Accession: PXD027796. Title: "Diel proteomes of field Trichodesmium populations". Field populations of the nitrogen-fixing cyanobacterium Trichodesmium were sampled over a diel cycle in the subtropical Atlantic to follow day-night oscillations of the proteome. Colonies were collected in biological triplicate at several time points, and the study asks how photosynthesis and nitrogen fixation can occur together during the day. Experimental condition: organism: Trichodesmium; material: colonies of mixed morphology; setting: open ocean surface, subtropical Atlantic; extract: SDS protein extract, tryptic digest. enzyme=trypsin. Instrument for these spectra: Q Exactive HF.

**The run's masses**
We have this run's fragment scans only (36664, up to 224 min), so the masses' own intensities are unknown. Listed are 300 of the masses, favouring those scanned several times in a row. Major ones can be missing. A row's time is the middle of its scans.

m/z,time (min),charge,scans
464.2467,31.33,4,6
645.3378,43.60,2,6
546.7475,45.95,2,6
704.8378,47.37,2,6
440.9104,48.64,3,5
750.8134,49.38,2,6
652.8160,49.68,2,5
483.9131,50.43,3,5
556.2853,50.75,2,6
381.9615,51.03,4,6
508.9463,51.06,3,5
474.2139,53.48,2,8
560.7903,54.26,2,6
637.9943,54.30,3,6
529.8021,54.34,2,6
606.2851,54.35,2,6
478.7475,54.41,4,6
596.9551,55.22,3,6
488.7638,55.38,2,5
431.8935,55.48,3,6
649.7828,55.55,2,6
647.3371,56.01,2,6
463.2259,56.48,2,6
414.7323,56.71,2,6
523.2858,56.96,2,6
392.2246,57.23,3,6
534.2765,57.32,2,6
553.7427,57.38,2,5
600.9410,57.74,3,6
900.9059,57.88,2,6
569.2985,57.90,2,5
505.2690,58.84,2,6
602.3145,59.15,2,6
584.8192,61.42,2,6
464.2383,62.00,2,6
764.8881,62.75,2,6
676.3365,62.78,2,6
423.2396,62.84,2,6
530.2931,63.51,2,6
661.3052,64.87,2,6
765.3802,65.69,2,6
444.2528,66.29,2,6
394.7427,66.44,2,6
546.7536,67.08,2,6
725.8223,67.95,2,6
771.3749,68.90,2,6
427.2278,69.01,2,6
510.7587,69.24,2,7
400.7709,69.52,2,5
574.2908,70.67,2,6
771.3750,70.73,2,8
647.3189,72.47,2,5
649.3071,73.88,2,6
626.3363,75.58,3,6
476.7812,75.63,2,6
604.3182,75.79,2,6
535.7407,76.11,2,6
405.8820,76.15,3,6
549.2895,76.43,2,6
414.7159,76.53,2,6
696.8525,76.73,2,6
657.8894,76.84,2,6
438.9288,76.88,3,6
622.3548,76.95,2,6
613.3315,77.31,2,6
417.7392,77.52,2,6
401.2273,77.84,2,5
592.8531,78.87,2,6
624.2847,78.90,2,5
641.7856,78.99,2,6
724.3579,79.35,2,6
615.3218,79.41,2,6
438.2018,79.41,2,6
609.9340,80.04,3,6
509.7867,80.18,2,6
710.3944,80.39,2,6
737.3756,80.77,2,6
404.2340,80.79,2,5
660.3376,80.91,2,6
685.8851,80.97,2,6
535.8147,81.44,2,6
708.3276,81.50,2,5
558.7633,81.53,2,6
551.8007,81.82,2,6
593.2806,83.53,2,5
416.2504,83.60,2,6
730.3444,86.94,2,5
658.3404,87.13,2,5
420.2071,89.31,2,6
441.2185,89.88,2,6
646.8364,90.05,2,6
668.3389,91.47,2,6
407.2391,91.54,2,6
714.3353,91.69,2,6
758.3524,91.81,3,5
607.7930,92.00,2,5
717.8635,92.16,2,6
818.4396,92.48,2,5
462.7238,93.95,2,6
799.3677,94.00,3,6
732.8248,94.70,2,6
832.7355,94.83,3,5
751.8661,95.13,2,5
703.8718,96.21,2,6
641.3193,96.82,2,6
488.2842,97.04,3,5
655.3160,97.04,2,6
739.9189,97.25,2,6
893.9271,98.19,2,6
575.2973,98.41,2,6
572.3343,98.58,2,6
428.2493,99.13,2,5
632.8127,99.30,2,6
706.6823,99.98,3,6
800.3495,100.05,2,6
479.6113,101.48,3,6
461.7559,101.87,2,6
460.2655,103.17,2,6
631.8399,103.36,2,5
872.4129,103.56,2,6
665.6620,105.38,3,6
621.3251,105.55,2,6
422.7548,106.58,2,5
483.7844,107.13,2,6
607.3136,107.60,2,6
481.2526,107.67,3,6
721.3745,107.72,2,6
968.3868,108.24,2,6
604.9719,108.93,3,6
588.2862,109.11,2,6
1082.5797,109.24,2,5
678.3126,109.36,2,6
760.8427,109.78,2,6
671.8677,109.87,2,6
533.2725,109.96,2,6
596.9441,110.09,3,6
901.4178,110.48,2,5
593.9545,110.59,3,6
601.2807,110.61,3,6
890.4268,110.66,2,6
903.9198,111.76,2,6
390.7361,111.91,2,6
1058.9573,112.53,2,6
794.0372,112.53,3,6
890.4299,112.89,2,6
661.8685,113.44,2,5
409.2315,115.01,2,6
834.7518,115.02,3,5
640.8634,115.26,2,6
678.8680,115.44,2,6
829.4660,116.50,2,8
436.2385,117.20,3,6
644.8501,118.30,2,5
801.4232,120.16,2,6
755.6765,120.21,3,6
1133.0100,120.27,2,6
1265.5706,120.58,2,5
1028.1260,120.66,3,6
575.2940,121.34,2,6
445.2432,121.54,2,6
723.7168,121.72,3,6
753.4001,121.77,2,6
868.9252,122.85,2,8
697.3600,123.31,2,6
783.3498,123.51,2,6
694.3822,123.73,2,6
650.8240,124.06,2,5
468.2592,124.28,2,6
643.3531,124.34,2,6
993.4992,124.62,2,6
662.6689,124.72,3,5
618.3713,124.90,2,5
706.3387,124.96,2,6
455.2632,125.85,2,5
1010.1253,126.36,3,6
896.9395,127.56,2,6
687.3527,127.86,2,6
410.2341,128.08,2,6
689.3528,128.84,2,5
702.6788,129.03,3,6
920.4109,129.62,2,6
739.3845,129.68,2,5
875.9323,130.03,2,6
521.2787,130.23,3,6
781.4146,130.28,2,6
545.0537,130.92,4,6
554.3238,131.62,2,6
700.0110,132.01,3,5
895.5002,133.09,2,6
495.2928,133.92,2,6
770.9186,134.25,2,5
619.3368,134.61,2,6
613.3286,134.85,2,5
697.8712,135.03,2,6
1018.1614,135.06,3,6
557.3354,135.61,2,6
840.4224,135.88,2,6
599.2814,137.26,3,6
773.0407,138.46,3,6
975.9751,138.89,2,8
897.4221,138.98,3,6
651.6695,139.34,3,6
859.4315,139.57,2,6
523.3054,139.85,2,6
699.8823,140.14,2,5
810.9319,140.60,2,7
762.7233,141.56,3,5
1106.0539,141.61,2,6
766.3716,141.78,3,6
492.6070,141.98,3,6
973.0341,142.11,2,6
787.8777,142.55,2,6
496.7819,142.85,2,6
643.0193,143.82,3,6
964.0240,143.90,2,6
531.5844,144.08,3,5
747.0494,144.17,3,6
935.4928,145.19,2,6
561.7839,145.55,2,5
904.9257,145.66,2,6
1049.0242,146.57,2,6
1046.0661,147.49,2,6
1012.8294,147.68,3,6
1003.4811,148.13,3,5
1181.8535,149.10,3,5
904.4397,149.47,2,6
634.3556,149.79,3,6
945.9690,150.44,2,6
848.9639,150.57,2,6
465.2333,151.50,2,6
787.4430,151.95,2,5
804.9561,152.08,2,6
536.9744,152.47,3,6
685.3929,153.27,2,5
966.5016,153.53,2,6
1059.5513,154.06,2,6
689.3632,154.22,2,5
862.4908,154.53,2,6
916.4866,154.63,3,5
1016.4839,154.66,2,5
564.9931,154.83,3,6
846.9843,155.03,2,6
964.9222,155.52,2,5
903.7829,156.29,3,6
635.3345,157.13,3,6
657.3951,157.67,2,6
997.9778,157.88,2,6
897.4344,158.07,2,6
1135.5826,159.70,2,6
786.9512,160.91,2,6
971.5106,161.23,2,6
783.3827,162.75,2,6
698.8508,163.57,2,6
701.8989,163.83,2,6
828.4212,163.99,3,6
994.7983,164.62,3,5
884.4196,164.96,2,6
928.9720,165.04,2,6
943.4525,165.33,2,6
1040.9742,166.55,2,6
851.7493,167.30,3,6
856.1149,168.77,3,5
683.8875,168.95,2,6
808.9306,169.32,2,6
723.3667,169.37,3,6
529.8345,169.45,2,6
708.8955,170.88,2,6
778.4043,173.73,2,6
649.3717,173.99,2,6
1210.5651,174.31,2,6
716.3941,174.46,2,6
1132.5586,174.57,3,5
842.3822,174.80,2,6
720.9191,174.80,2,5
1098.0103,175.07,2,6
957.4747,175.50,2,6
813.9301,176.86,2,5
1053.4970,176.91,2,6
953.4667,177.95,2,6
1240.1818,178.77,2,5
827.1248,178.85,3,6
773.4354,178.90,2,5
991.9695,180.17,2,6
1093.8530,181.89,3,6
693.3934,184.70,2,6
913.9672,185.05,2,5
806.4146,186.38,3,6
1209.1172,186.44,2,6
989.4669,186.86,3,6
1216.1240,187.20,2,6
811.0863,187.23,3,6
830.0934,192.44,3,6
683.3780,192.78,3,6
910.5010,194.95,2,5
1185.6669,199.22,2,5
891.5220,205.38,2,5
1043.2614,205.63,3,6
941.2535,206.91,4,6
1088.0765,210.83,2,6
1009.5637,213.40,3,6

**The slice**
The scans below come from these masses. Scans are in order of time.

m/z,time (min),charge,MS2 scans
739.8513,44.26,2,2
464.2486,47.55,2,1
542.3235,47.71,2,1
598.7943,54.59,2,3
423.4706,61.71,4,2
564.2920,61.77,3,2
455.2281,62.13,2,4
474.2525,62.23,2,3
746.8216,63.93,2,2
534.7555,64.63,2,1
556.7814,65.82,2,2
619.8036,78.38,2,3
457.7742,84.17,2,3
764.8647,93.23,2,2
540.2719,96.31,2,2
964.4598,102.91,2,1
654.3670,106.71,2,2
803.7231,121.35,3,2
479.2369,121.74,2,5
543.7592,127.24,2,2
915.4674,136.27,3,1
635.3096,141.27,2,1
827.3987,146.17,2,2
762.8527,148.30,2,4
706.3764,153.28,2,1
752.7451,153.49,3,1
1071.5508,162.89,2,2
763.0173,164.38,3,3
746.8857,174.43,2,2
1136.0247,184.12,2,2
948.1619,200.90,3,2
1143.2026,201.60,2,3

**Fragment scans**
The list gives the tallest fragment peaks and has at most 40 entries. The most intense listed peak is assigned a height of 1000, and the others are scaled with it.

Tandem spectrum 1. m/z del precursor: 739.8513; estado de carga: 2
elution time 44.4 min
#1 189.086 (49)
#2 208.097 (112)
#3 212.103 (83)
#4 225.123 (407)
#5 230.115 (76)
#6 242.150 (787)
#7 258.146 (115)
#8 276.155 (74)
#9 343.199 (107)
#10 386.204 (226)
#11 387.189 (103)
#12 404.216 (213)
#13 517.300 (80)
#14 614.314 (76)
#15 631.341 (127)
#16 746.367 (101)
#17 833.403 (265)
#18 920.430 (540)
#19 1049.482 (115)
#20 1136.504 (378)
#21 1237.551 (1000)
Match: LQTSESSDNLQEK
Chance of being right: 99%
Other possibilities: none in contention
Fragment assignments: 189.086 -> internal TS; 212.103 -> internal QT-H2O; 225.123 -> b2-NH3; 230.115 -> internal QT; 242.150 -> b2; 258.146 -> y2-H2O; 276.155 -> y2; 343.199 -> b3; 386.204 -> y3-H2O; 387.189 -> y3-NH3; 404.216 -> y3; 517.300 -> y4; 614.314 -> y5-NH3; 631.341 -> y5; 746.367 -> y6; 833.403 -> y7; 920.430 -> y8; 1049.482 -> y9; 1136.504 -> y10; 1237.551 -> y11

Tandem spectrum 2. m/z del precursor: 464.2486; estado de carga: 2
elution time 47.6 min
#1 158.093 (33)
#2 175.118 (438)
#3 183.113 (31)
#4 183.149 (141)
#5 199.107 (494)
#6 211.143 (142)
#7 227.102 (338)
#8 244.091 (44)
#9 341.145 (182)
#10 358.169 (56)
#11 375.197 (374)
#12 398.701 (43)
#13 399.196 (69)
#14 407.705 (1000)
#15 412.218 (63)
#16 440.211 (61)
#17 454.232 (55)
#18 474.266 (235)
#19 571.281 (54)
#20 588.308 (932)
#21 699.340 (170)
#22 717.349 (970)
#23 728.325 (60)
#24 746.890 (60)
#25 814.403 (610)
Match: LPENVAER
Chance of being right: 99%
Other possibilities: none in contention
Fragment assignments: 158.093 -> y1-NH3; 175.118 -> y1; 183.149 -> a2; 199.107 -> internal PE-CO; 211.143 -> b2; 227.102 -> internal PE; 244.091 -> internal EN; 341.145 -> internal PEN; 358.169 -> y3-NH3; 375.197 -> y3; 398.701 -> y7-H2O²⁺; 399.196 -> y7-NH3²⁺; 407.705 -> y7²⁺; 440.211 -> internal PENV; 454.232 -> b4; 474.266 -> y4; 571.281 -> y5-NH3; 588.308 -> y5; 699.340 -> y6-H2O; 717.349 -> y6; 814.403 -> y7

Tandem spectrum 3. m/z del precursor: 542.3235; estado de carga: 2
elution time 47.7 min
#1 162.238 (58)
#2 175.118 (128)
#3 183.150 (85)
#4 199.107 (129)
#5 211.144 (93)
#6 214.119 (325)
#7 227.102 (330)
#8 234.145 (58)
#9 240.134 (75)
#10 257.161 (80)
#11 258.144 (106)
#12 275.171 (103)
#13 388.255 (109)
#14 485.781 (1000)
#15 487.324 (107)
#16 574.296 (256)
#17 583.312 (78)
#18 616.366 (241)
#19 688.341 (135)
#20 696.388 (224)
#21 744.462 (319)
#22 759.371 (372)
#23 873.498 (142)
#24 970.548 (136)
Match: LPEKEVLQK
Chance of being right: 99%
Other possibilities: none in contention
Fragment assignments: 183.150 -> a2; 199.107 -> internal PE-CO; 211.144 -> b2; 227.102 -> internal PE; 257.161 -> y2-H2O; 258.144 -> y2-NH3; 275.171 -> y2; 388.255 -> y3; 485.781 -> y8²⁺; 487.324 -> y4; 616.366 -> y5; 696.388 -> b6; 744.462 -> y6; 873.498 -> y7; 970.548 -> y8

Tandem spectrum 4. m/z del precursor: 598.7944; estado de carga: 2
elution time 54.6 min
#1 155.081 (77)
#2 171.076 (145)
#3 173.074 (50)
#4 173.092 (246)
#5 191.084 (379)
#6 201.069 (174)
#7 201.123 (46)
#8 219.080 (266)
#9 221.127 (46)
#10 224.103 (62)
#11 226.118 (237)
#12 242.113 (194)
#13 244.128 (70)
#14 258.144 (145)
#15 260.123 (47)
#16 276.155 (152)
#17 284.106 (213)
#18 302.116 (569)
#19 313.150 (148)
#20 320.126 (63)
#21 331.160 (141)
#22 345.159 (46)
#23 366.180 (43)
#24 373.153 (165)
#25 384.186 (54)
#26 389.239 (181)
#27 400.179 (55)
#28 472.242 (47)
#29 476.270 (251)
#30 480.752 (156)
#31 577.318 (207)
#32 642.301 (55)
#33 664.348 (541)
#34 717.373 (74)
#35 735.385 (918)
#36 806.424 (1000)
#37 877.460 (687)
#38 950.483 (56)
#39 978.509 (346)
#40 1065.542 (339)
Match: M[Oxidation]ATAAASTSLEK
Chance of being right: 99%
Other possibilities: none in contention
Fragment assignments: 155.081 -> b2-CH4SO; 173.092 -> internal AT; 191.084 -> a2; 201.069 -> b2-H2O; 201.123 -> internal SL; 219.080 -> b2; 226.118 -> internal ATA-H2O; 242.113 -> internal AST-H2O; 244.128 -> internal ATA; 258.144 -> y2-H2O; 260.123 -> internal AST; 276.155 -> y2; 302.116 -> b3-H2O; 320.126 -> b3; 331.160 -> internal AAST; 373.153 -> b4-H2O; 389.239 -> y3; 476.270 -> y4; 480.752 -> y10-H2O²⁺; 577.318 -> y5; 664.348 -> y6; 717.373 -> y7-H2O; 735.385 -> y7; 806.424 -> y8; 877.460 -> y9; 978.509 -> y10

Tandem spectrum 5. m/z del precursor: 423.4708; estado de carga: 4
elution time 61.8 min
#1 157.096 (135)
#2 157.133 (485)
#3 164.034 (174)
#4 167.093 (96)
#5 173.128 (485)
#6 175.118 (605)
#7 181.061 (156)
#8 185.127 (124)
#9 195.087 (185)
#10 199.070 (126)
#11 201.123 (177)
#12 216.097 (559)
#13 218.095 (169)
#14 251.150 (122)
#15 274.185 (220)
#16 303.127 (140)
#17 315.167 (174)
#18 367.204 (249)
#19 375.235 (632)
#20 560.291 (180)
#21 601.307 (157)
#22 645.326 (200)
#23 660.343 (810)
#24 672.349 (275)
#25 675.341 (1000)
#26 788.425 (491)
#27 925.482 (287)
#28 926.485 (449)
Match: GVSQSLGHHIANDTVR
Chance of being right: 99%
Other possibilities: none in contention
Fragment assignments: 157.096 -> b2; 157.133 -> internal IA-CO; 167.093 -> internal GH-CO; 173.128 -> internal SL-CO; 175.118 -> y1; 185.127 -> internal IA; 195.087 -> internal GH; 201.123 -> internal SL; 216.097 -> internal SQ; 251.150 -> internal HI; 274.185 -> y2; 303.127 -> internal SQS; 315.167 -> internal VSQ; 375.235 -> y3; 560.291 -> y10²⁺; 601.307 -> b12²⁺; 660.343 -> y12²⁺; 675.341 -> y6; 788.425 -> y7; 925.482 -> y8

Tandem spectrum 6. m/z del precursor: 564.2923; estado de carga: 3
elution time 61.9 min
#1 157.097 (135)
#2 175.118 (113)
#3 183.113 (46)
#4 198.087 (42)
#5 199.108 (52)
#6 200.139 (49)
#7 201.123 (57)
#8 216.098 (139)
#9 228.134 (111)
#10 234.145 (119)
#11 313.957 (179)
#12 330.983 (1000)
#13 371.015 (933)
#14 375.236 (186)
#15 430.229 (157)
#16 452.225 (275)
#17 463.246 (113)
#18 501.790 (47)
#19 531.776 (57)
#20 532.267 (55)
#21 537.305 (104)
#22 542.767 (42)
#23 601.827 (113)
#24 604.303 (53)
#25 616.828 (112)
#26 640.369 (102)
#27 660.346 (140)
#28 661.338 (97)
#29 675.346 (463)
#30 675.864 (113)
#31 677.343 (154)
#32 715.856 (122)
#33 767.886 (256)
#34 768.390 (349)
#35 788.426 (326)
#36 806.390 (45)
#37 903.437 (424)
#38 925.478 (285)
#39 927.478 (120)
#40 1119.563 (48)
The same neutral mass as scan 5, at another charge and at about the same time. The peaks in common include that scan's b2, y1, y3, y6, y7, y8 and y12²⁺.
Match: GVSQSLGHHIANDTVR
Chance of being right: 99%
Other possibilities: none in contention
Fragment assignments: 157.097 -> b2; 175.118 -> y1; 183.113 -> internal SL-H2O; 198.087 -> internal SQ-H2O; 201.123 -> internal SL; 216.098 -> internal SQ; 375.236 -> y3; 452.225 -> b9²⁺; 463.246 -> y8²⁺; 531.776 -> y9²⁺; 604.303 -> y5; 616.828 -> y11²⁺; 660.346 -> y12²⁺; 675.346 -> y6; 715.856 -> y13-NH3²⁺; 767.886 -> y14²⁺; 768.390 -> y14²⁺+i; 788.426 -> y7; 903.437 -> b9; 925.478 -> y8; 1119.563 -> y10

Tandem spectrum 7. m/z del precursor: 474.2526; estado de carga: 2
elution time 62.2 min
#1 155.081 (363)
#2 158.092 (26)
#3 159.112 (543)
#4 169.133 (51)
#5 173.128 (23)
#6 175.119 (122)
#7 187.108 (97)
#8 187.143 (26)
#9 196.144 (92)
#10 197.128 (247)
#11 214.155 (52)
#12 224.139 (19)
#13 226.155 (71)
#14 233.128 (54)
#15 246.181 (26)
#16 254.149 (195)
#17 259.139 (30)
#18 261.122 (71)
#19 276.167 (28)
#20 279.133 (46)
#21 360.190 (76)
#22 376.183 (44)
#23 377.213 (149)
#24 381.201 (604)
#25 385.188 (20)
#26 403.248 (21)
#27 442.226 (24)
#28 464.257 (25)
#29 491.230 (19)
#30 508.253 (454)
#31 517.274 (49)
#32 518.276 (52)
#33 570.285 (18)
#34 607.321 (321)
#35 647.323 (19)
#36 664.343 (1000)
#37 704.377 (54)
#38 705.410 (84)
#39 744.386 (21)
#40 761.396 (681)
Match: SVPGVMTTR
Chance of being right: 99%
Other possibilities: none in contention
Fragment assignments: 155.081 -> internal PG; 158.092 -> y1-NH3; 159.112 -> a2; 169.133 -> internal VP-CO; 175.119 -> y1; 187.108 -> b2; 197.128 -> internal VP; 254.149 -> internal VPG; 259.139 -> y2-NH3; 276.167 -> y2; 360.190 -> y3-NH3; 377.213 -> y3; 381.201 -> y7²⁺; 385.188 -> internal PGVM; 491.230 -> y4-NH3; 508.253 -> y4; 607.321 -> y5; 664.343 -> y6; 761.396 -> y7

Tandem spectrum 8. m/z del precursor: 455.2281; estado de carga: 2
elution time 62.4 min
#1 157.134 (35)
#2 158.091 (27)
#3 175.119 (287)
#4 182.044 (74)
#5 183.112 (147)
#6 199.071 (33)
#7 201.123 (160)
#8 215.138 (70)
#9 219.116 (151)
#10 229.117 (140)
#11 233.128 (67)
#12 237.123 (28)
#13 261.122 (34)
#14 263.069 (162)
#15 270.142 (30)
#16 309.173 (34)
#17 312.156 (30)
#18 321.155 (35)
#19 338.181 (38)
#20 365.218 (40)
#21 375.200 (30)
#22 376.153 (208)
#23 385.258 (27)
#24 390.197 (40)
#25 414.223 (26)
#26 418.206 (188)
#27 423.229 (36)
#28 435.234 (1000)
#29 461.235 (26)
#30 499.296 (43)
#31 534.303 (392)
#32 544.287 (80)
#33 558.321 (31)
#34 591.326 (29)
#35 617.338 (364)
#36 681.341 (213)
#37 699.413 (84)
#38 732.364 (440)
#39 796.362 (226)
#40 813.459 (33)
Match: LDM[Oxidation]VPYR
Chance of being right: 99%
Other possibilities: none in contention
Fragment assignments: 158.091 -> y1-NH3; 175.119 -> y1; 201.123 -> a2; 229.117 -> b2; 233.128 -> internal PY-CO; 261.122 -> internal PY; 263.069 -> internal DM[Oxidation]; 312.156 -> b3-CH4SO; 321.155 -> y2-NH3; 338.181 -> y2; 376.153 -> b3; 418.206 -> y3-NH3; 423.229 -> precursor-CH4SO²⁺; 435.234 -> y3; 534.303 -> y4; 617.338 -> y5-CH4SO; 681.341 -> y5; 732.364 -> y6-CH4SO; 796.362 -> y6

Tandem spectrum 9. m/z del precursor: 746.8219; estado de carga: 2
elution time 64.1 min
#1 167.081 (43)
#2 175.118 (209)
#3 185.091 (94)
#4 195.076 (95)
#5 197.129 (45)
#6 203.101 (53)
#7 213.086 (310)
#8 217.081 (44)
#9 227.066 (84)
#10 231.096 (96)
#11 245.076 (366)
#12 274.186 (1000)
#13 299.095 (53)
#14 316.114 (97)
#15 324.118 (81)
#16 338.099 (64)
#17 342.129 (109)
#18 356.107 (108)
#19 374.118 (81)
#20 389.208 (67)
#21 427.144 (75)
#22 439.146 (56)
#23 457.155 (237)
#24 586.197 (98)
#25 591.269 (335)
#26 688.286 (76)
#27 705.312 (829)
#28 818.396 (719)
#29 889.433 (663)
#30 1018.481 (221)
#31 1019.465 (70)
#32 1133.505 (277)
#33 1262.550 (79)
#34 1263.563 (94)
Match: ETEDEALNSDDVR
Chance of being right: 99%
Other possibilities: none in contention
Fragment assignments: 175.118 -> y1; 203.101 -> a2; 213.086 -> b2-H2O; 217.081 -> internal ED-CO; 227.066 -> internal ED-H2O; 231.096 -> b2; 245.076 -> internal ED; 274.186 -> y2; 316.114 -> internal DEA; 342.129 -> b3-H2O; 356.107 -> internal EDE-H2O; 374.118 -> internal EDE; 389.208 -> y3; 457.155 -> b4-H2O; 586.197 -> b5-H2O; 591.269 -> y5; 688.286 -> y6-NH3; 705.312 -> y6; 818.396 -> y7; 889.433 -> y8; 1018.481 -> y9; 1133.505 -> y10; 1262.550 -> y11; 1263.563 -> y11+i

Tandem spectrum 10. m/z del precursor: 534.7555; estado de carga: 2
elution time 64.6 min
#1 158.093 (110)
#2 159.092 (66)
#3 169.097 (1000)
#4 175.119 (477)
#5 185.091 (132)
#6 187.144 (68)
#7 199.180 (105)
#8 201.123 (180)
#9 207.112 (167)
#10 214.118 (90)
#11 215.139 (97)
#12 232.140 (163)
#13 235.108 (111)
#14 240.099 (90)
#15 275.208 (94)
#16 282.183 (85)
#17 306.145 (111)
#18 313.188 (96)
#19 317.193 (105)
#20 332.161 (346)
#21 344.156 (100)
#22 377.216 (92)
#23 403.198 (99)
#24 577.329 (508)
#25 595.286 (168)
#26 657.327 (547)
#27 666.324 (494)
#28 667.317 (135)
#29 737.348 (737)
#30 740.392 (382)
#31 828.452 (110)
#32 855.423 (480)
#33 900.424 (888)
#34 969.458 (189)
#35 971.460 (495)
Match: PAYAAYAEGR
Chance of being right: 90%
Other possibilities: none in contention
Fragment assignments: 158.093 -> y1-NH3; 169.097 -> b2; 175.119 -> y1; 207.112 -> internal AY-CO; 232.140 -> y2; 235.108 -> internal AY; 306.145 -> internal AYA; 332.161 -> b3; 344.156 -> y3-NH3; 403.198 -> b4; 595.286 -> y5; 666.324 -> y6; 900.424 -> y8; 971.460 -> y9

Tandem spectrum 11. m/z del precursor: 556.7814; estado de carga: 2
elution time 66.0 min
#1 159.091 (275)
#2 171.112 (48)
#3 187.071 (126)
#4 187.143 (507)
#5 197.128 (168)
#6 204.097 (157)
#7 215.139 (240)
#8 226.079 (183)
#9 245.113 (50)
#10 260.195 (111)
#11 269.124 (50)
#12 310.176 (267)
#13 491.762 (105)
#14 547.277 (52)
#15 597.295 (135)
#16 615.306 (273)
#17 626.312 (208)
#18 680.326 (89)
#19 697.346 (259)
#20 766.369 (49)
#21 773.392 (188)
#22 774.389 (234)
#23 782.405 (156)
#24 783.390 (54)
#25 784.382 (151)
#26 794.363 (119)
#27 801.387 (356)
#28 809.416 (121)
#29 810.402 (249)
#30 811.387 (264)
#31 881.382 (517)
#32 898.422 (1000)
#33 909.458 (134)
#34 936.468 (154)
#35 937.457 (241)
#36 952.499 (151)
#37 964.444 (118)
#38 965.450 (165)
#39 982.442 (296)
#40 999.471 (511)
Match: EREVTWYK as its M+2 isotope
Chance of being right: 90%
Other possibilities: none in contention
Fragment assignments: 159.091 -> Imm-W; 269.124 -> b2-NH3; 310.176 -> y2; 547.277 -> precursor-NH3²⁺; 597.295 -> y4; 615.306 -> b5; 773.392 -> a6; 774.389 -> a6+i; 783.390 -> b6-H2O; 801.387 -> b6; 964.444 -> b7; 965.450 -> b7+i

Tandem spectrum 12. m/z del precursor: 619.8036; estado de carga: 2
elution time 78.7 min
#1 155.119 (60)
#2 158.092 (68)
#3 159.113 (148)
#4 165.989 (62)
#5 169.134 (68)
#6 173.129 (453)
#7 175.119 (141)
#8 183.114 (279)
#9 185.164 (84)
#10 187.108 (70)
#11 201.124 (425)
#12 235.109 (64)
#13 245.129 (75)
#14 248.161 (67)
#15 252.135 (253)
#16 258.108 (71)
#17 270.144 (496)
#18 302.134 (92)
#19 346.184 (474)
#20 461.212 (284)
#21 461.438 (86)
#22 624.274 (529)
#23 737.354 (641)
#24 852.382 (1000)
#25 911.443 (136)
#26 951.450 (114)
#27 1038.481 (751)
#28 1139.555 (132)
Match: VTSVDLYDNGR
Chance of being right: 99%
Other possibilities: none in contention
Fragment assignments: 158.092 -> y1-NH3; 159.113 -> internal SV-CO; 173.129 -> a2; 175.119 -> y1; 183.114 -> b2-H2O; 187.108 -> internal SV; 201.124 -> b2; 270.144 -> b3-H2O; 302.134 -> internal SVD; 346.184 -> y3; 461.212 -> y4; 624.274 -> y5; 737.354 -> y6; 852.382 -> y7; 951.450 -> y8; 1038.481 -> y9; 1139.555 -> y10

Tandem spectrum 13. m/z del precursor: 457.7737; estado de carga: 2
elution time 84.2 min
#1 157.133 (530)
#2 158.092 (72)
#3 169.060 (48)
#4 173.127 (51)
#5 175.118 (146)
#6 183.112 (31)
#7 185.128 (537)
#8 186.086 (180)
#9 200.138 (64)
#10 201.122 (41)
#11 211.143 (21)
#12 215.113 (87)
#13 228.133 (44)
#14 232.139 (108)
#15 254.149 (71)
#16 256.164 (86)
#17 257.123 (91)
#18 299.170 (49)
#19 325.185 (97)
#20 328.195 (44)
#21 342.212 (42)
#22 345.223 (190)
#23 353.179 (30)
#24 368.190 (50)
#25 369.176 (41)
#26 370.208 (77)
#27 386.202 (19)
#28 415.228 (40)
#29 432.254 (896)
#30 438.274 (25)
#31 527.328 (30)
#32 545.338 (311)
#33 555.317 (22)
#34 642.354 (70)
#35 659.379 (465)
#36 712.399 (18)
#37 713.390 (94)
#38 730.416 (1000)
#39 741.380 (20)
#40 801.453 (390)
Match: LAANISIGR
Chance of being right: 99%
Other possibilities: none in contention
Fragment assignments: 157.133 -> a2; 158.092 -> y1-NH3; 173.127 -> internal IS-CO; 175.118 -> y1; 183.112 -> internal IS-H2O; 185.128 -> b2; 186.086 -> internal AN; 200.138 -> internal NI-CO; 201.122 -> internal IS; 215.113 -> y2-NH3; 228.133 -> internal NI; 232.139 -> y2; 256.164 -> b3; 257.123 -> internal AAN; 299.170 -> internal ANI; 328.195 -> y3-NH3; 342.212 -> a4; 345.223 -> y3; 353.179 -> b4-NH3; 370.208 -> b4; 386.202 -> internal ANIS; 415.228 -> y4-NH3; 432.254 -> y4; 527.328 -> y5-H2O; 545.338 -> y5; 642.354 -> y6-NH3; 659.379 -> y6; 713.390 -> y7-NH3; 730.416 -> y7; 801.453 -> y8

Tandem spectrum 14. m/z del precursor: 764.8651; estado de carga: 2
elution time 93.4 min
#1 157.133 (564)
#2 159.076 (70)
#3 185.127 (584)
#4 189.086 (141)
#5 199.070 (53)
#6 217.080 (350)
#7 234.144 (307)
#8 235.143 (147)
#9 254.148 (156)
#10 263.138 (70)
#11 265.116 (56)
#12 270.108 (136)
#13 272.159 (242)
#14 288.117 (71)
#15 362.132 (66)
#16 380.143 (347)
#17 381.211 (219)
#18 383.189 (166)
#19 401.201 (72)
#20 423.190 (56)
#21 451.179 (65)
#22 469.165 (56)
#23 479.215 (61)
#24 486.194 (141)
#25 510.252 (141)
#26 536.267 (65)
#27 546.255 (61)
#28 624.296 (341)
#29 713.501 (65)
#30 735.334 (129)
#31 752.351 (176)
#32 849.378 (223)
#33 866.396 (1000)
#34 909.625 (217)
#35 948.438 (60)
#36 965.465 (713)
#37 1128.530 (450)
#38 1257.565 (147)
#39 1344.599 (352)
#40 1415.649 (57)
Match: LASEYVNQNEFSK
Chance of being right: 99%
Other possibilities: none in contention
Fragment assignments: 157.133 -> a2; 159.076 -> internal AS; 185.127 -> b2; 189.086 -> internal SE-CO; 199.070 -> internal SE-H2O; 217.080 -> internal SE; 234.144 -> y2; 235.143 -> internal YV-CO; 254.148 -> b3-H2O; 263.138 -> internal YV; 270.108 -> internal ASE-H2O; 272.159 -> b3; 288.117 -> internal ASE; 362.132 -> internal SEY-H2O; 380.143 -> internal SEY; 381.211 -> y3; 383.189 -> b4-H2O; 401.201 -> b4; 451.179 -> internal ASEY; 479.215 -> internal SEYV; 486.194 -> internal NQNE; 510.252 -> y4; 546.255 -> b5-H2O; 624.296 -> y5; 735.334 -> y6-NH3; 752.351 -> y6; 866.396 -> y7; 948.438 -> y8-NH3; 965.465 -> y8; 1128.530 -> y9; 1257.565 -> y10; 1344.599 -> y11; 1415.649 -> y12

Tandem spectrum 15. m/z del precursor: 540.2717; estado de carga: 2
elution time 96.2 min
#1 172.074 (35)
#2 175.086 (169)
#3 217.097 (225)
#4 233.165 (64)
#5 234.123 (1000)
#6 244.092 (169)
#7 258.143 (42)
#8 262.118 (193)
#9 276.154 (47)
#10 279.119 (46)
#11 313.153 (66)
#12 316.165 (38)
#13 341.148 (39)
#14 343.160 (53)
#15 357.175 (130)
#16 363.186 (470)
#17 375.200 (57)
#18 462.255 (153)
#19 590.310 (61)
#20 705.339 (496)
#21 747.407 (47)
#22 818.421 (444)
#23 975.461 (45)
Match: NFIDQVSEK
Chance of being right: 99%
Other possibilities: none in contention
Fragment assignments: 234.123 -> a2; 244.092 -> internal DQ; 258.143 -> y2-H2O; 262.118 -> b2; 276.154 -> y2; 343.160 -> internal DQV; 357.175 -> internal IDQ; 363.186 -> y3; 375.200 -> b3; 462.255 -> y4; 590.310 -> y5; 705.339 -> y6; 818.421 -> y7

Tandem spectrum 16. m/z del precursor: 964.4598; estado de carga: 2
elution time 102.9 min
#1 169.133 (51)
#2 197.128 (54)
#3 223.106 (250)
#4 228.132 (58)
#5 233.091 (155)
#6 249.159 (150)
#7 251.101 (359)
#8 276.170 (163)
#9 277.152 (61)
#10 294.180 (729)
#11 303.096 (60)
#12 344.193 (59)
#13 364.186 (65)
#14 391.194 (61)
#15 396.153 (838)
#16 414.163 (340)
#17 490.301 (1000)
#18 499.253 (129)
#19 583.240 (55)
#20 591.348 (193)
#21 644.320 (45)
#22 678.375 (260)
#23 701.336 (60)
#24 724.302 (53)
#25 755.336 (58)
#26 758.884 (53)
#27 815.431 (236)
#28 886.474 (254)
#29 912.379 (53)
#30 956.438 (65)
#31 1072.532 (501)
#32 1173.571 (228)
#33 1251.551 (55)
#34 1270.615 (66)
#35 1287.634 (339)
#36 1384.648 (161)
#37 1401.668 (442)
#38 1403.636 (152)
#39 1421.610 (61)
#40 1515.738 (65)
Match: YSYLNNTGEAHSTPVFK
Chance of being right: 99%
Other possibilities: none in contention
Fragment assignments: 169.133 -> internal PV-CO; 197.128 -> internal PV; 223.106 -> a2; 228.132 -> internal LN; 233.091 -> b2-H2O; 251.101 -> b2; 276.170 -> y2-H2O; 277.152 -> y2-NH3; 294.180 -> y2; 344.193 -> internal PVF; 364.186 -> internal SYL; 391.194 -> internal YLN; 396.153 -> b3-H2O; 414.163 -> b3; 490.301 -> y4; 499.253 -> y9-H2O²⁺; 591.348 -> y5; 644.320 -> y12²⁺; 678.375 -> y6; 701.336 -> y13²⁺; 755.336 -> b6; 815.431 -> y7; 886.474 -> y8; 1072.532 -> y10; 1173.571 -> y11; 1270.615 -> y12-NH3; 1287.634 -> y12; 1384.648 -> y13-NH3; 1401.668 -> y13; 1421.610 -> b13-NH3

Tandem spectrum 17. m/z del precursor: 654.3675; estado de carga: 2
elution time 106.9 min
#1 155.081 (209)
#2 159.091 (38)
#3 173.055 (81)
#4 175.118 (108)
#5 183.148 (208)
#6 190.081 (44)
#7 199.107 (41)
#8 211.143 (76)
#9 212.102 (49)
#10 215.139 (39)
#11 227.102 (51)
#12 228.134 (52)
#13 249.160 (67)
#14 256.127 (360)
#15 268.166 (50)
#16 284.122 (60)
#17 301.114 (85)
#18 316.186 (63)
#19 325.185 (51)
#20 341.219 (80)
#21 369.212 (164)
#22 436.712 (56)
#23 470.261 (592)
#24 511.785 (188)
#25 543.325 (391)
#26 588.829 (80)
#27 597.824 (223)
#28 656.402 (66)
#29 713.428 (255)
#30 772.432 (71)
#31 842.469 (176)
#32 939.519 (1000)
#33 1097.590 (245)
Match: IPGTPEGLPAVTR
Chance of being right: 99%
Other possibilities: none in contention
Fragment assignments: 155.081 -> internal PG; 175.118 -> y1; 183.148 -> a2; 199.107 -> internal TP; 211.143 -> b2; 227.102 -> internal PE; 256.127 -> internal PGT; 268.166 -> b3; 284.122 -> internal PEG; 341.219 -> a4; 369.212 -> b4; 470.261 -> y9²⁺; 511.785 -> y10-H2O²⁺; 543.325 -> y5; 597.824 -> y12²⁺; 656.402 -> y6; 713.428 -> y7; 842.469 -> y8; 939.519 -> y9; 1097.590 -> y11

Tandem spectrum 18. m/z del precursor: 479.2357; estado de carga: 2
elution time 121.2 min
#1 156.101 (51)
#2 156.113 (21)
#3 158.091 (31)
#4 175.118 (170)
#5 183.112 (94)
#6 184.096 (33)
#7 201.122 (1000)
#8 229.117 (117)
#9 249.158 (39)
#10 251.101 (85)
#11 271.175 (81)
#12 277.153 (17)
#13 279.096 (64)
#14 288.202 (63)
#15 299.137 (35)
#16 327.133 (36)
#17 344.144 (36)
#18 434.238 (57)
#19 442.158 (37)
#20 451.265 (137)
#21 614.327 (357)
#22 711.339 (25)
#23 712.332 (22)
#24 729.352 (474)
Match: DLDYYLR
Chance of being right: 90%
Other possibilities: none in contention
Fragment assignments: 158.091 -> y1-NH3; 175.118 -> y1; 201.122 -> a2; 229.117 -> b2; 249.158 -> internal YL-CO; 251.101 -> internal DY-CO; 271.175 -> y2-NH3; 277.153 -> internal YL; 279.096 -> internal DY; 288.202 -> y2; 299.137 -> internal YY-CO; 327.133 -> internal YY; 344.144 -> b3; 434.238 -> y3-NH3; 442.158 -> internal DYY; 451.265 -> y3; 614.327 -> y4; 711.339 -> y5-H2O; 712.332 -> y5-NH3; 729.352 -> y5

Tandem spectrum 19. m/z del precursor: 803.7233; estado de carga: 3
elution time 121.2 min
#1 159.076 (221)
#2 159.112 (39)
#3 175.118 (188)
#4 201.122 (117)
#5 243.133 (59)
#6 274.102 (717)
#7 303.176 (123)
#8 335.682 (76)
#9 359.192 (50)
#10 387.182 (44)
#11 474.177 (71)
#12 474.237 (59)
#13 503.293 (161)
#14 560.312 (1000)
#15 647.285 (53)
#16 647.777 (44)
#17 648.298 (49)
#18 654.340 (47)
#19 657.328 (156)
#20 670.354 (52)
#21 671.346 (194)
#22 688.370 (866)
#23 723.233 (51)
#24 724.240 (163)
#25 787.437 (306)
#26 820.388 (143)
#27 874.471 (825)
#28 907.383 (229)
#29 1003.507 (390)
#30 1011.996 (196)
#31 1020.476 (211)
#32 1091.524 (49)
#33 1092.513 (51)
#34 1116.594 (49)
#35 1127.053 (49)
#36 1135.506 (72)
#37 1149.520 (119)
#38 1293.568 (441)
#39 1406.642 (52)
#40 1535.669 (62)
Match: SADLGGRYPSSSDLESVQGSLQR
Chance of being right: 99%
Other possibilities: none in contention
Fragment assignments: 159.076 -> b2; 175.118 -> y1; 201.122 -> internal SL; 243.133 -> internal LE; 274.102 -> b3; 303.176 -> y2; 335.682 -> y6-H2O²⁺; 359.192 -> a4; 387.182 -> b4; 474.177 -> internal PSSSD; 503.293 -> y4; 560.312 -> y5; 647.285 -> b13²⁺; 657.328 -> b7; 670.354 -> y6-H2O; 671.346 -> y6-NH3; 688.370 -> y6; 787.437 -> y7; 820.388 -> b8; 874.471 -> y8; 1003.507 -> y9; 1011.996 -> y19²⁺; 1116.594 -> y10; 1293.568 -> b13; 1406.642 -> b14; 1535.669 -> b15

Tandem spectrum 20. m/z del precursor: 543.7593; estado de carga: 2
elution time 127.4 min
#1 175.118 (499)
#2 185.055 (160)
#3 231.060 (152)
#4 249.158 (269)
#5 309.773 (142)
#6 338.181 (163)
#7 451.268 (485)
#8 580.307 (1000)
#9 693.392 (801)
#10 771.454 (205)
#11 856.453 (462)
Match: DDYLELYR
Chance of being right: 99%
Other possibilities: none in contention
Fragment assignments: 175.118 -> y1; 231.060 -> b2; 338.181 -> y2; 451.268 -> y3; 580.307 -> y4; 693.392 -> y5; 856.453 -> y6

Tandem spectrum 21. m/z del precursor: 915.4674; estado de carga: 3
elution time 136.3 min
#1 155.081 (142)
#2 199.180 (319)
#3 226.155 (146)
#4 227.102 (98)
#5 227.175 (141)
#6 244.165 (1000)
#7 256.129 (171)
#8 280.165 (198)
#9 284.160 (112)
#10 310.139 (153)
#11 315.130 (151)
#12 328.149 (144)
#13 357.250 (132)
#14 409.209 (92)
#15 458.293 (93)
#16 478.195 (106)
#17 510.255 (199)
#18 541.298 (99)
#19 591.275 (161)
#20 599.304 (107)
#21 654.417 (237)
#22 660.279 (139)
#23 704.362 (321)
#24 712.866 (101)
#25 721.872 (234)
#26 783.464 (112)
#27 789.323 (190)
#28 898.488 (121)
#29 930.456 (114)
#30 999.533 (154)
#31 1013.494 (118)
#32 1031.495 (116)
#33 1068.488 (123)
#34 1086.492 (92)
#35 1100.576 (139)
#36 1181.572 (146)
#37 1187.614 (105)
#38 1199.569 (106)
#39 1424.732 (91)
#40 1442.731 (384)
Match: unknown

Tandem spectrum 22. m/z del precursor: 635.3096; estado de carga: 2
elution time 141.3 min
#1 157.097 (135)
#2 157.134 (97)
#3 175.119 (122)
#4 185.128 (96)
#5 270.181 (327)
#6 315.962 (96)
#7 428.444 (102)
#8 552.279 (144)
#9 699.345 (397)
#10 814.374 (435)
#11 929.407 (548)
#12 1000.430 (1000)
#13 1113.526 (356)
Match: GVIADDFTFER
Chance of being right: 99%
Other possibilities: none in contention
Fragment assignments: 157.097 -> b2; 157.134 -> internal IA-CO; 175.119 -> y1; 185.128 -> internal IA; 270.181 -> b3; 552.279 -> y4; 699.345 -> y5; 814.374 -> y6; 929.407 -> y7; 1000.430 -> y8; 1113.526 -> y9

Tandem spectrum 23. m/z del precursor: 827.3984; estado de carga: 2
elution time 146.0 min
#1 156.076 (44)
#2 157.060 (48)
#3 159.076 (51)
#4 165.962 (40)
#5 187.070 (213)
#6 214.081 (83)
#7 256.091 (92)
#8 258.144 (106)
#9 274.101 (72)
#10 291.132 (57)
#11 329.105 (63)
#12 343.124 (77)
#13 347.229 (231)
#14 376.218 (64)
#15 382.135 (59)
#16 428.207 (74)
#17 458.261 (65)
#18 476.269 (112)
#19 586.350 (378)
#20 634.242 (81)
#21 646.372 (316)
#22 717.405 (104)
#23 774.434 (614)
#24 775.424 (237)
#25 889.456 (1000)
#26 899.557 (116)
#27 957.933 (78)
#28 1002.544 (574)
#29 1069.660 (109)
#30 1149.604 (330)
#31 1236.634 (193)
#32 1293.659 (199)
Match: ADSSGSFIDGAGLESLK
Chance of being right: 99%
Other possibilities: none in contention
Fragment assignments: 159.076 -> a2; 187.070 -> b2; 256.091 -> b3-H2O; 274.101 -> b3; 343.124 -> b4-H2O; 347.229 -> y3; 458.261 -> y4-H2O; 476.269 -> y4; 634.242 -> b7-H2O; 646.372 -> y6; 717.405 -> y7; 774.434 -> y8; 889.456 -> y9; 1002.544 -> y10; 1149.604 -> y11; 1236.634 -> y12; 1293.659 -> y13

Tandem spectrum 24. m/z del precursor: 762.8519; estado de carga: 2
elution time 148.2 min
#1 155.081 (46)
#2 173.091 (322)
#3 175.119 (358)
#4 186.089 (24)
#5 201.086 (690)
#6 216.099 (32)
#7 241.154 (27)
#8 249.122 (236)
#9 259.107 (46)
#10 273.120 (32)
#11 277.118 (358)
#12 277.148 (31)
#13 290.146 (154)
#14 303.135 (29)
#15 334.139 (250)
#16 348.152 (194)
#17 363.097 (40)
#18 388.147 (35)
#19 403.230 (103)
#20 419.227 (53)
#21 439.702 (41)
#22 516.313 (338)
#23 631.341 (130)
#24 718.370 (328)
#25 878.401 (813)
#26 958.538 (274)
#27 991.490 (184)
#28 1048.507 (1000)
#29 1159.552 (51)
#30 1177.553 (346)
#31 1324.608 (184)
Match: AEFEGLC[Carbamidomethyl]SDLIDR
Chance of being right: 99%
Other possibilities: none in contention
Fragment assignments: 173.091 -> a2; 175.119 -> y1; 201.086 -> b2; 249.122 -> internal EF-CO; 259.107 -> internal EF-H2O; 273.120 -> y2-NH3; 277.118 -> internal EF; 290.146 -> y2; 334.139 -> internal FEG; 348.152 -> b3; 363.097 -> internal C[Carbamidomethyl]SD; 403.230 -> y3; 439.702 -> y7²⁺; 516.313 -> y4; 631.341 -> y5; 718.370 -> y6; 878.401 -> y7; 991.490 -> y8; 1048.507 -> y9; 1159.552 -> y10-H2O; 1177.553 -> y10; 1324.608 -> y11

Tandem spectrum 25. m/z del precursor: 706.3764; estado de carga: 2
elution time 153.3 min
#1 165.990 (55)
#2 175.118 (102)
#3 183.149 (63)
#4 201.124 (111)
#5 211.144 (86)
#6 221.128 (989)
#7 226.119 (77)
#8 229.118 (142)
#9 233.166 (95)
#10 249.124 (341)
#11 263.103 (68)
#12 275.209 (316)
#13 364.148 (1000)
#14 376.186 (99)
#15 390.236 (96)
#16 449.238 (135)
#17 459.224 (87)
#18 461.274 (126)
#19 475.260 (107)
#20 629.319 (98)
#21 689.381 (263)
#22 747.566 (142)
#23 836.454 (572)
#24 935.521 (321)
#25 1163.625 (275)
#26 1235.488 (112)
Match: TFDLVFIDADKK
Chance of being right: 99%
Other possibilities: none in contention
Fragment assignments: 201.124 -> internal DL-CO; 221.128 -> a2; 229.118 -> internal DL; 249.124 -> b2; 263.103 -> internal FD; 275.209 -> y2; 364.148 -> b3; 376.186 -> internal FDL; 390.236 -> y3; 459.224 -> b4-H2O; 461.274 -> y4; 689.381 -> y6; 836.454 -> b7; 935.521 -> y8; 1163.625 -> y10

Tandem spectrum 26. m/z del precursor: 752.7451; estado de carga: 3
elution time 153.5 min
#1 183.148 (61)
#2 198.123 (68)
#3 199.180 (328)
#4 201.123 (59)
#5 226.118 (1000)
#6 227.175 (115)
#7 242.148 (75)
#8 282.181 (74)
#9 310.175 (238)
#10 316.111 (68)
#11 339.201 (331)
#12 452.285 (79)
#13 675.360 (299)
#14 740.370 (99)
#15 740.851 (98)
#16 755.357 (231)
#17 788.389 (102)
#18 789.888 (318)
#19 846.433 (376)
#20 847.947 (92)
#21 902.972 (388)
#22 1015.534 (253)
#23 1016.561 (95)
Match: LIPQLIVIRPADGN[Deamidated]ETSGAYK
Chance of being right: 85%
Other possibilities: none in contention
Fragment assignments: 198.123 -> internal PQ-CO; 199.180 -> a2; 226.118 -> internal PQ; 227.175 -> b2; 242.148 -> internal QL; 310.175 -> y2; 339.201 -> internal IPQ; 452.285 -> b4; 755.357 -> y7; 789.888 -> y15²⁺; 846.433 -> y16²⁺; 902.972 -> y17²⁺; 1015.534 -> y19²⁺

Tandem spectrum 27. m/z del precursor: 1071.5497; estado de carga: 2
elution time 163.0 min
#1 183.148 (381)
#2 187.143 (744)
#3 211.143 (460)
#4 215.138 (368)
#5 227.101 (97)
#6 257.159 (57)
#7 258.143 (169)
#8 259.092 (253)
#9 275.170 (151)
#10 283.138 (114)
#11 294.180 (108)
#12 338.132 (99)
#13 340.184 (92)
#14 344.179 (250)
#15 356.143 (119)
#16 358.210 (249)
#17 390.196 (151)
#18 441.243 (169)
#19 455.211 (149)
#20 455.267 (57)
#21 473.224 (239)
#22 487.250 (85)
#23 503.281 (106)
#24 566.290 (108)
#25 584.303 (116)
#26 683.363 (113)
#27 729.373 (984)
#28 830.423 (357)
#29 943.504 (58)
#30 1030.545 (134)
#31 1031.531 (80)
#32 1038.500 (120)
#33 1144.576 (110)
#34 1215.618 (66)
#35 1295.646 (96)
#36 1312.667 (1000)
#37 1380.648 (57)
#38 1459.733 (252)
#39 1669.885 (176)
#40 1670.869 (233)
Match: no confident match

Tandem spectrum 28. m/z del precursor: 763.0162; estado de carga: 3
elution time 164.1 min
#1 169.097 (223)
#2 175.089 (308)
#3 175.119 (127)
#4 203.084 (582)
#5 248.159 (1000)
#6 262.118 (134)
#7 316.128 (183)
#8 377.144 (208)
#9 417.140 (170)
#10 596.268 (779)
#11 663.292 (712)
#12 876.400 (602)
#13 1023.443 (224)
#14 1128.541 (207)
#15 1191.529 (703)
Match: AMFNDGVLTFPAM[Oxidation]NVNDADTK
Chance of being right: 90%
Other possibilities: none in contention
Fragment assignments: 169.097 -> internal PA; 175.089 -> a2; 203.084 -> b2; 248.159 -> y2; 262.118 -> internal FN; 377.144 -> internal FND; 596.268 -> y11²⁺; 663.292 -> y6; 876.400 -> y8; 1023.443 -> y9; 1191.529 -> y11

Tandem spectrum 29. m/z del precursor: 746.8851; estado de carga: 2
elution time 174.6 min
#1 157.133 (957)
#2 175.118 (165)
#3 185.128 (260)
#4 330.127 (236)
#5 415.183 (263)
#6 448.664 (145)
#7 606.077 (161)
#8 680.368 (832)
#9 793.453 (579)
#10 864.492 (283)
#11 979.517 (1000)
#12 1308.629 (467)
Match: AIDDVDAIASYIAR
Chance of being right: 99%
Other possibilities: none in contention
Fragment assignments: 157.133 -> a2; 175.118 -> y1; 185.128 -> b2; 330.127 -> internal DDV; 415.183 -> b4; 680.368 -> y6; 793.453 -> y7; 864.492 -> y8; 979.517 -> y9; 1308.629 -> y12

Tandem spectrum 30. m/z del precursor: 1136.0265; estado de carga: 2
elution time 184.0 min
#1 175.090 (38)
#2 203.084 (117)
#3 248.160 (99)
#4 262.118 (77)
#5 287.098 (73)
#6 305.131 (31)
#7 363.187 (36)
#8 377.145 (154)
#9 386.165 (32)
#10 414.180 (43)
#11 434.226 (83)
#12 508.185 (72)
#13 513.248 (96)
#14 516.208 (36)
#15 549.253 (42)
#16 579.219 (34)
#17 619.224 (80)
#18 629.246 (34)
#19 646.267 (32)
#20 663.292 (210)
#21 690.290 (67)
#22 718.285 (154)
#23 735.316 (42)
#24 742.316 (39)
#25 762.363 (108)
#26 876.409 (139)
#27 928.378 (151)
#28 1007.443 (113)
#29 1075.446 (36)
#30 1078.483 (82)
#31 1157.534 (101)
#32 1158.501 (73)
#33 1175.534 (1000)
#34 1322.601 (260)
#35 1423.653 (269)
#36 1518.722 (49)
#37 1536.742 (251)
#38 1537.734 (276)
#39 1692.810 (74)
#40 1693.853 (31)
Compared with scan 28, this peptide measures about 15.99 Da lighter. Recurring here: scan 28's b2, y2, y6 and y8. Shifted by that mass: that scan's y9 to 1007.443, y11 to 1175.534.
Match: AMFNDGVLTFPAMNVNDADTK
Chance of being right: 99%
Other possibilities: none in contention
Fragment assignments: 175.090 -> a2; 203.084 -> b2; 248.160 -> y2; 262.118 -> internal FN; 287.098 -> internal NDG; 363.187 -> y3; 377.145 -> internal FND; 386.165 -> internal NDGV; 414.180 -> internal PAMN; 434.226 -> y4; 508.185 -> internal MFND; 513.248 -> internal PAMNV; 549.253 -> y5; 579.219 -> b5; 619.224 -> b6-NH3; 646.267 -> y6-NH3; 663.292 -> y6; 718.285 -> b7-NH3; 735.316 -> b7; 762.363 -> y7; 876.409 -> y8; 1007.443 -> y9; 1078.483 -> y10; 1157.534 -> y11-H2O; 1158.501 -> y11-NH3; 1175.534 -> y11; 1322.601 -> y12; 1423.653 -> y13; 1518.722 -> y14-H2O; 1536.742 -> y14; 1537.734 -> y14+i; 1692.810 -> y16

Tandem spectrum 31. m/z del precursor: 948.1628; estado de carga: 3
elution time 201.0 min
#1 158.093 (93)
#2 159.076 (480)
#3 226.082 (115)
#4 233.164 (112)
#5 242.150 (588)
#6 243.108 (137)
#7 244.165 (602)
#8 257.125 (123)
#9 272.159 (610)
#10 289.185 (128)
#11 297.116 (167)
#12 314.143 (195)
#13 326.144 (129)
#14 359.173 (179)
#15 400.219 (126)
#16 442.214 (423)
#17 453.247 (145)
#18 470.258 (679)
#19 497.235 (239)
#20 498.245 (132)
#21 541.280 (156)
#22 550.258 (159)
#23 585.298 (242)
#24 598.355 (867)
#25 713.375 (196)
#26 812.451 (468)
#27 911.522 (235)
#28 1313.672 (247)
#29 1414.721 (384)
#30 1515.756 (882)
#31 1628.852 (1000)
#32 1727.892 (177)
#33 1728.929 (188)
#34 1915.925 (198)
Match: SALQNAASIAGMVLTTEC[Carbamidomethyl]IVVDKPEPK
Chance of being right: 99%
Other possibilities: none in contention
Fragment assignments: 159.076 -> b2; 242.150 -> internal LQ; 243.108 -> internal QN; 244.165 -> y2; 257.125 -> internal NAA; 272.159 -> b3; 314.143 -> internal QNA; 359.173 -> internal AGMV; 400.219 -> b4; 470.258 -> y4; 497.235 -> b5-NH3; 585.298 -> b6; 598.355 -> y5; 713.375 -> y6; 812.451 -> y7; 911.522 -> y8; 1313.672 -> y11; 1414.721 -> y12; 1515.756 -> y13; 1628.852 -> y14

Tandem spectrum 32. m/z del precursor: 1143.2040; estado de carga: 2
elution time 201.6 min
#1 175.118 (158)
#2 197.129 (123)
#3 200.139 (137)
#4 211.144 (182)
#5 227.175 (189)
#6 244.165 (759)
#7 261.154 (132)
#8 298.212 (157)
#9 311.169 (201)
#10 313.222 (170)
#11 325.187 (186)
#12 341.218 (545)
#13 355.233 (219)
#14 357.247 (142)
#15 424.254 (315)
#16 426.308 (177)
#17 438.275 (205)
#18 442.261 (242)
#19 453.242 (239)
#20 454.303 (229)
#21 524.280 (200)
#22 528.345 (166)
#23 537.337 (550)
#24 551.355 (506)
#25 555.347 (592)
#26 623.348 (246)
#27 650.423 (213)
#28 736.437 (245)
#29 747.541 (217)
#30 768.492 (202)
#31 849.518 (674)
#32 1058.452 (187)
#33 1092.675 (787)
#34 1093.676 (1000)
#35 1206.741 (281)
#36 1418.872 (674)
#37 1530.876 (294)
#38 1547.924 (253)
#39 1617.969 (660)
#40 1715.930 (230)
Match: no confident match

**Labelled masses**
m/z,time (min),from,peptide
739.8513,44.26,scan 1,LQTSESSDNLQEK
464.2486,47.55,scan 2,LPENVAER
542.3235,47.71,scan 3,LPEKEVLQK
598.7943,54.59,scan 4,M[Oxidation]ATAAASTSLEK
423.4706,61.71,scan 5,GVSQSLGHHIANDTVR
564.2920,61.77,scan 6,GVSQSLGHHIANDTVR
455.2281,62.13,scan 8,LDM[Oxidation]VPYR
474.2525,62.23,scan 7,SVPGVMTTR
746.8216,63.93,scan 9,ETEDEALNSDDVR
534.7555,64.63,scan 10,PAYAAYAEGR
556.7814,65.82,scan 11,EREVTWYK as its M+2 isotope
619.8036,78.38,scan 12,VTSVDLYDNGR
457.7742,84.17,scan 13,LAANISIGR
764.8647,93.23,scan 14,LASEYVNQNEFSK
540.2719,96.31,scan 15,NFIDQVSEK
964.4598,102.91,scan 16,YSYLNNTGEAHSTPVFK
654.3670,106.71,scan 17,IPGTPEGLPAVTR
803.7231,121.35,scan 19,SADLGGRYPSSSDLESVQGSLQR
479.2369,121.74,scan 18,DLDYYLR
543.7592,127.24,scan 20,DDYLELYR
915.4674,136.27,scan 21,not assigned
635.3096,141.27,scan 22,GVIADDFTFER
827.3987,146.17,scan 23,ADSSGSFIDGAGLESLK
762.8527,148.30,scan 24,AEFEGLC[Carbamidomethyl]SDLIDR
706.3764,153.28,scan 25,TFDLVFIDADKK
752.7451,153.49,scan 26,LIPQLIVIRPADGN[Deamidated]ETSGAYK
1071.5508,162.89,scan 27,not assigned
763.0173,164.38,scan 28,AMFNDGVLTFPAM[Oxidation]NVNDADTK
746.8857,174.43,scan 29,AIDDVDAIASYIAR
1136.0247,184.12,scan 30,AMFNDGVLTFPAMNVNDADTK
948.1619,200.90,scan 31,SALQNAASIAGMVLTTEC[Carbamidomethyl]IVVDKPEPK
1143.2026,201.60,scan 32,not assigned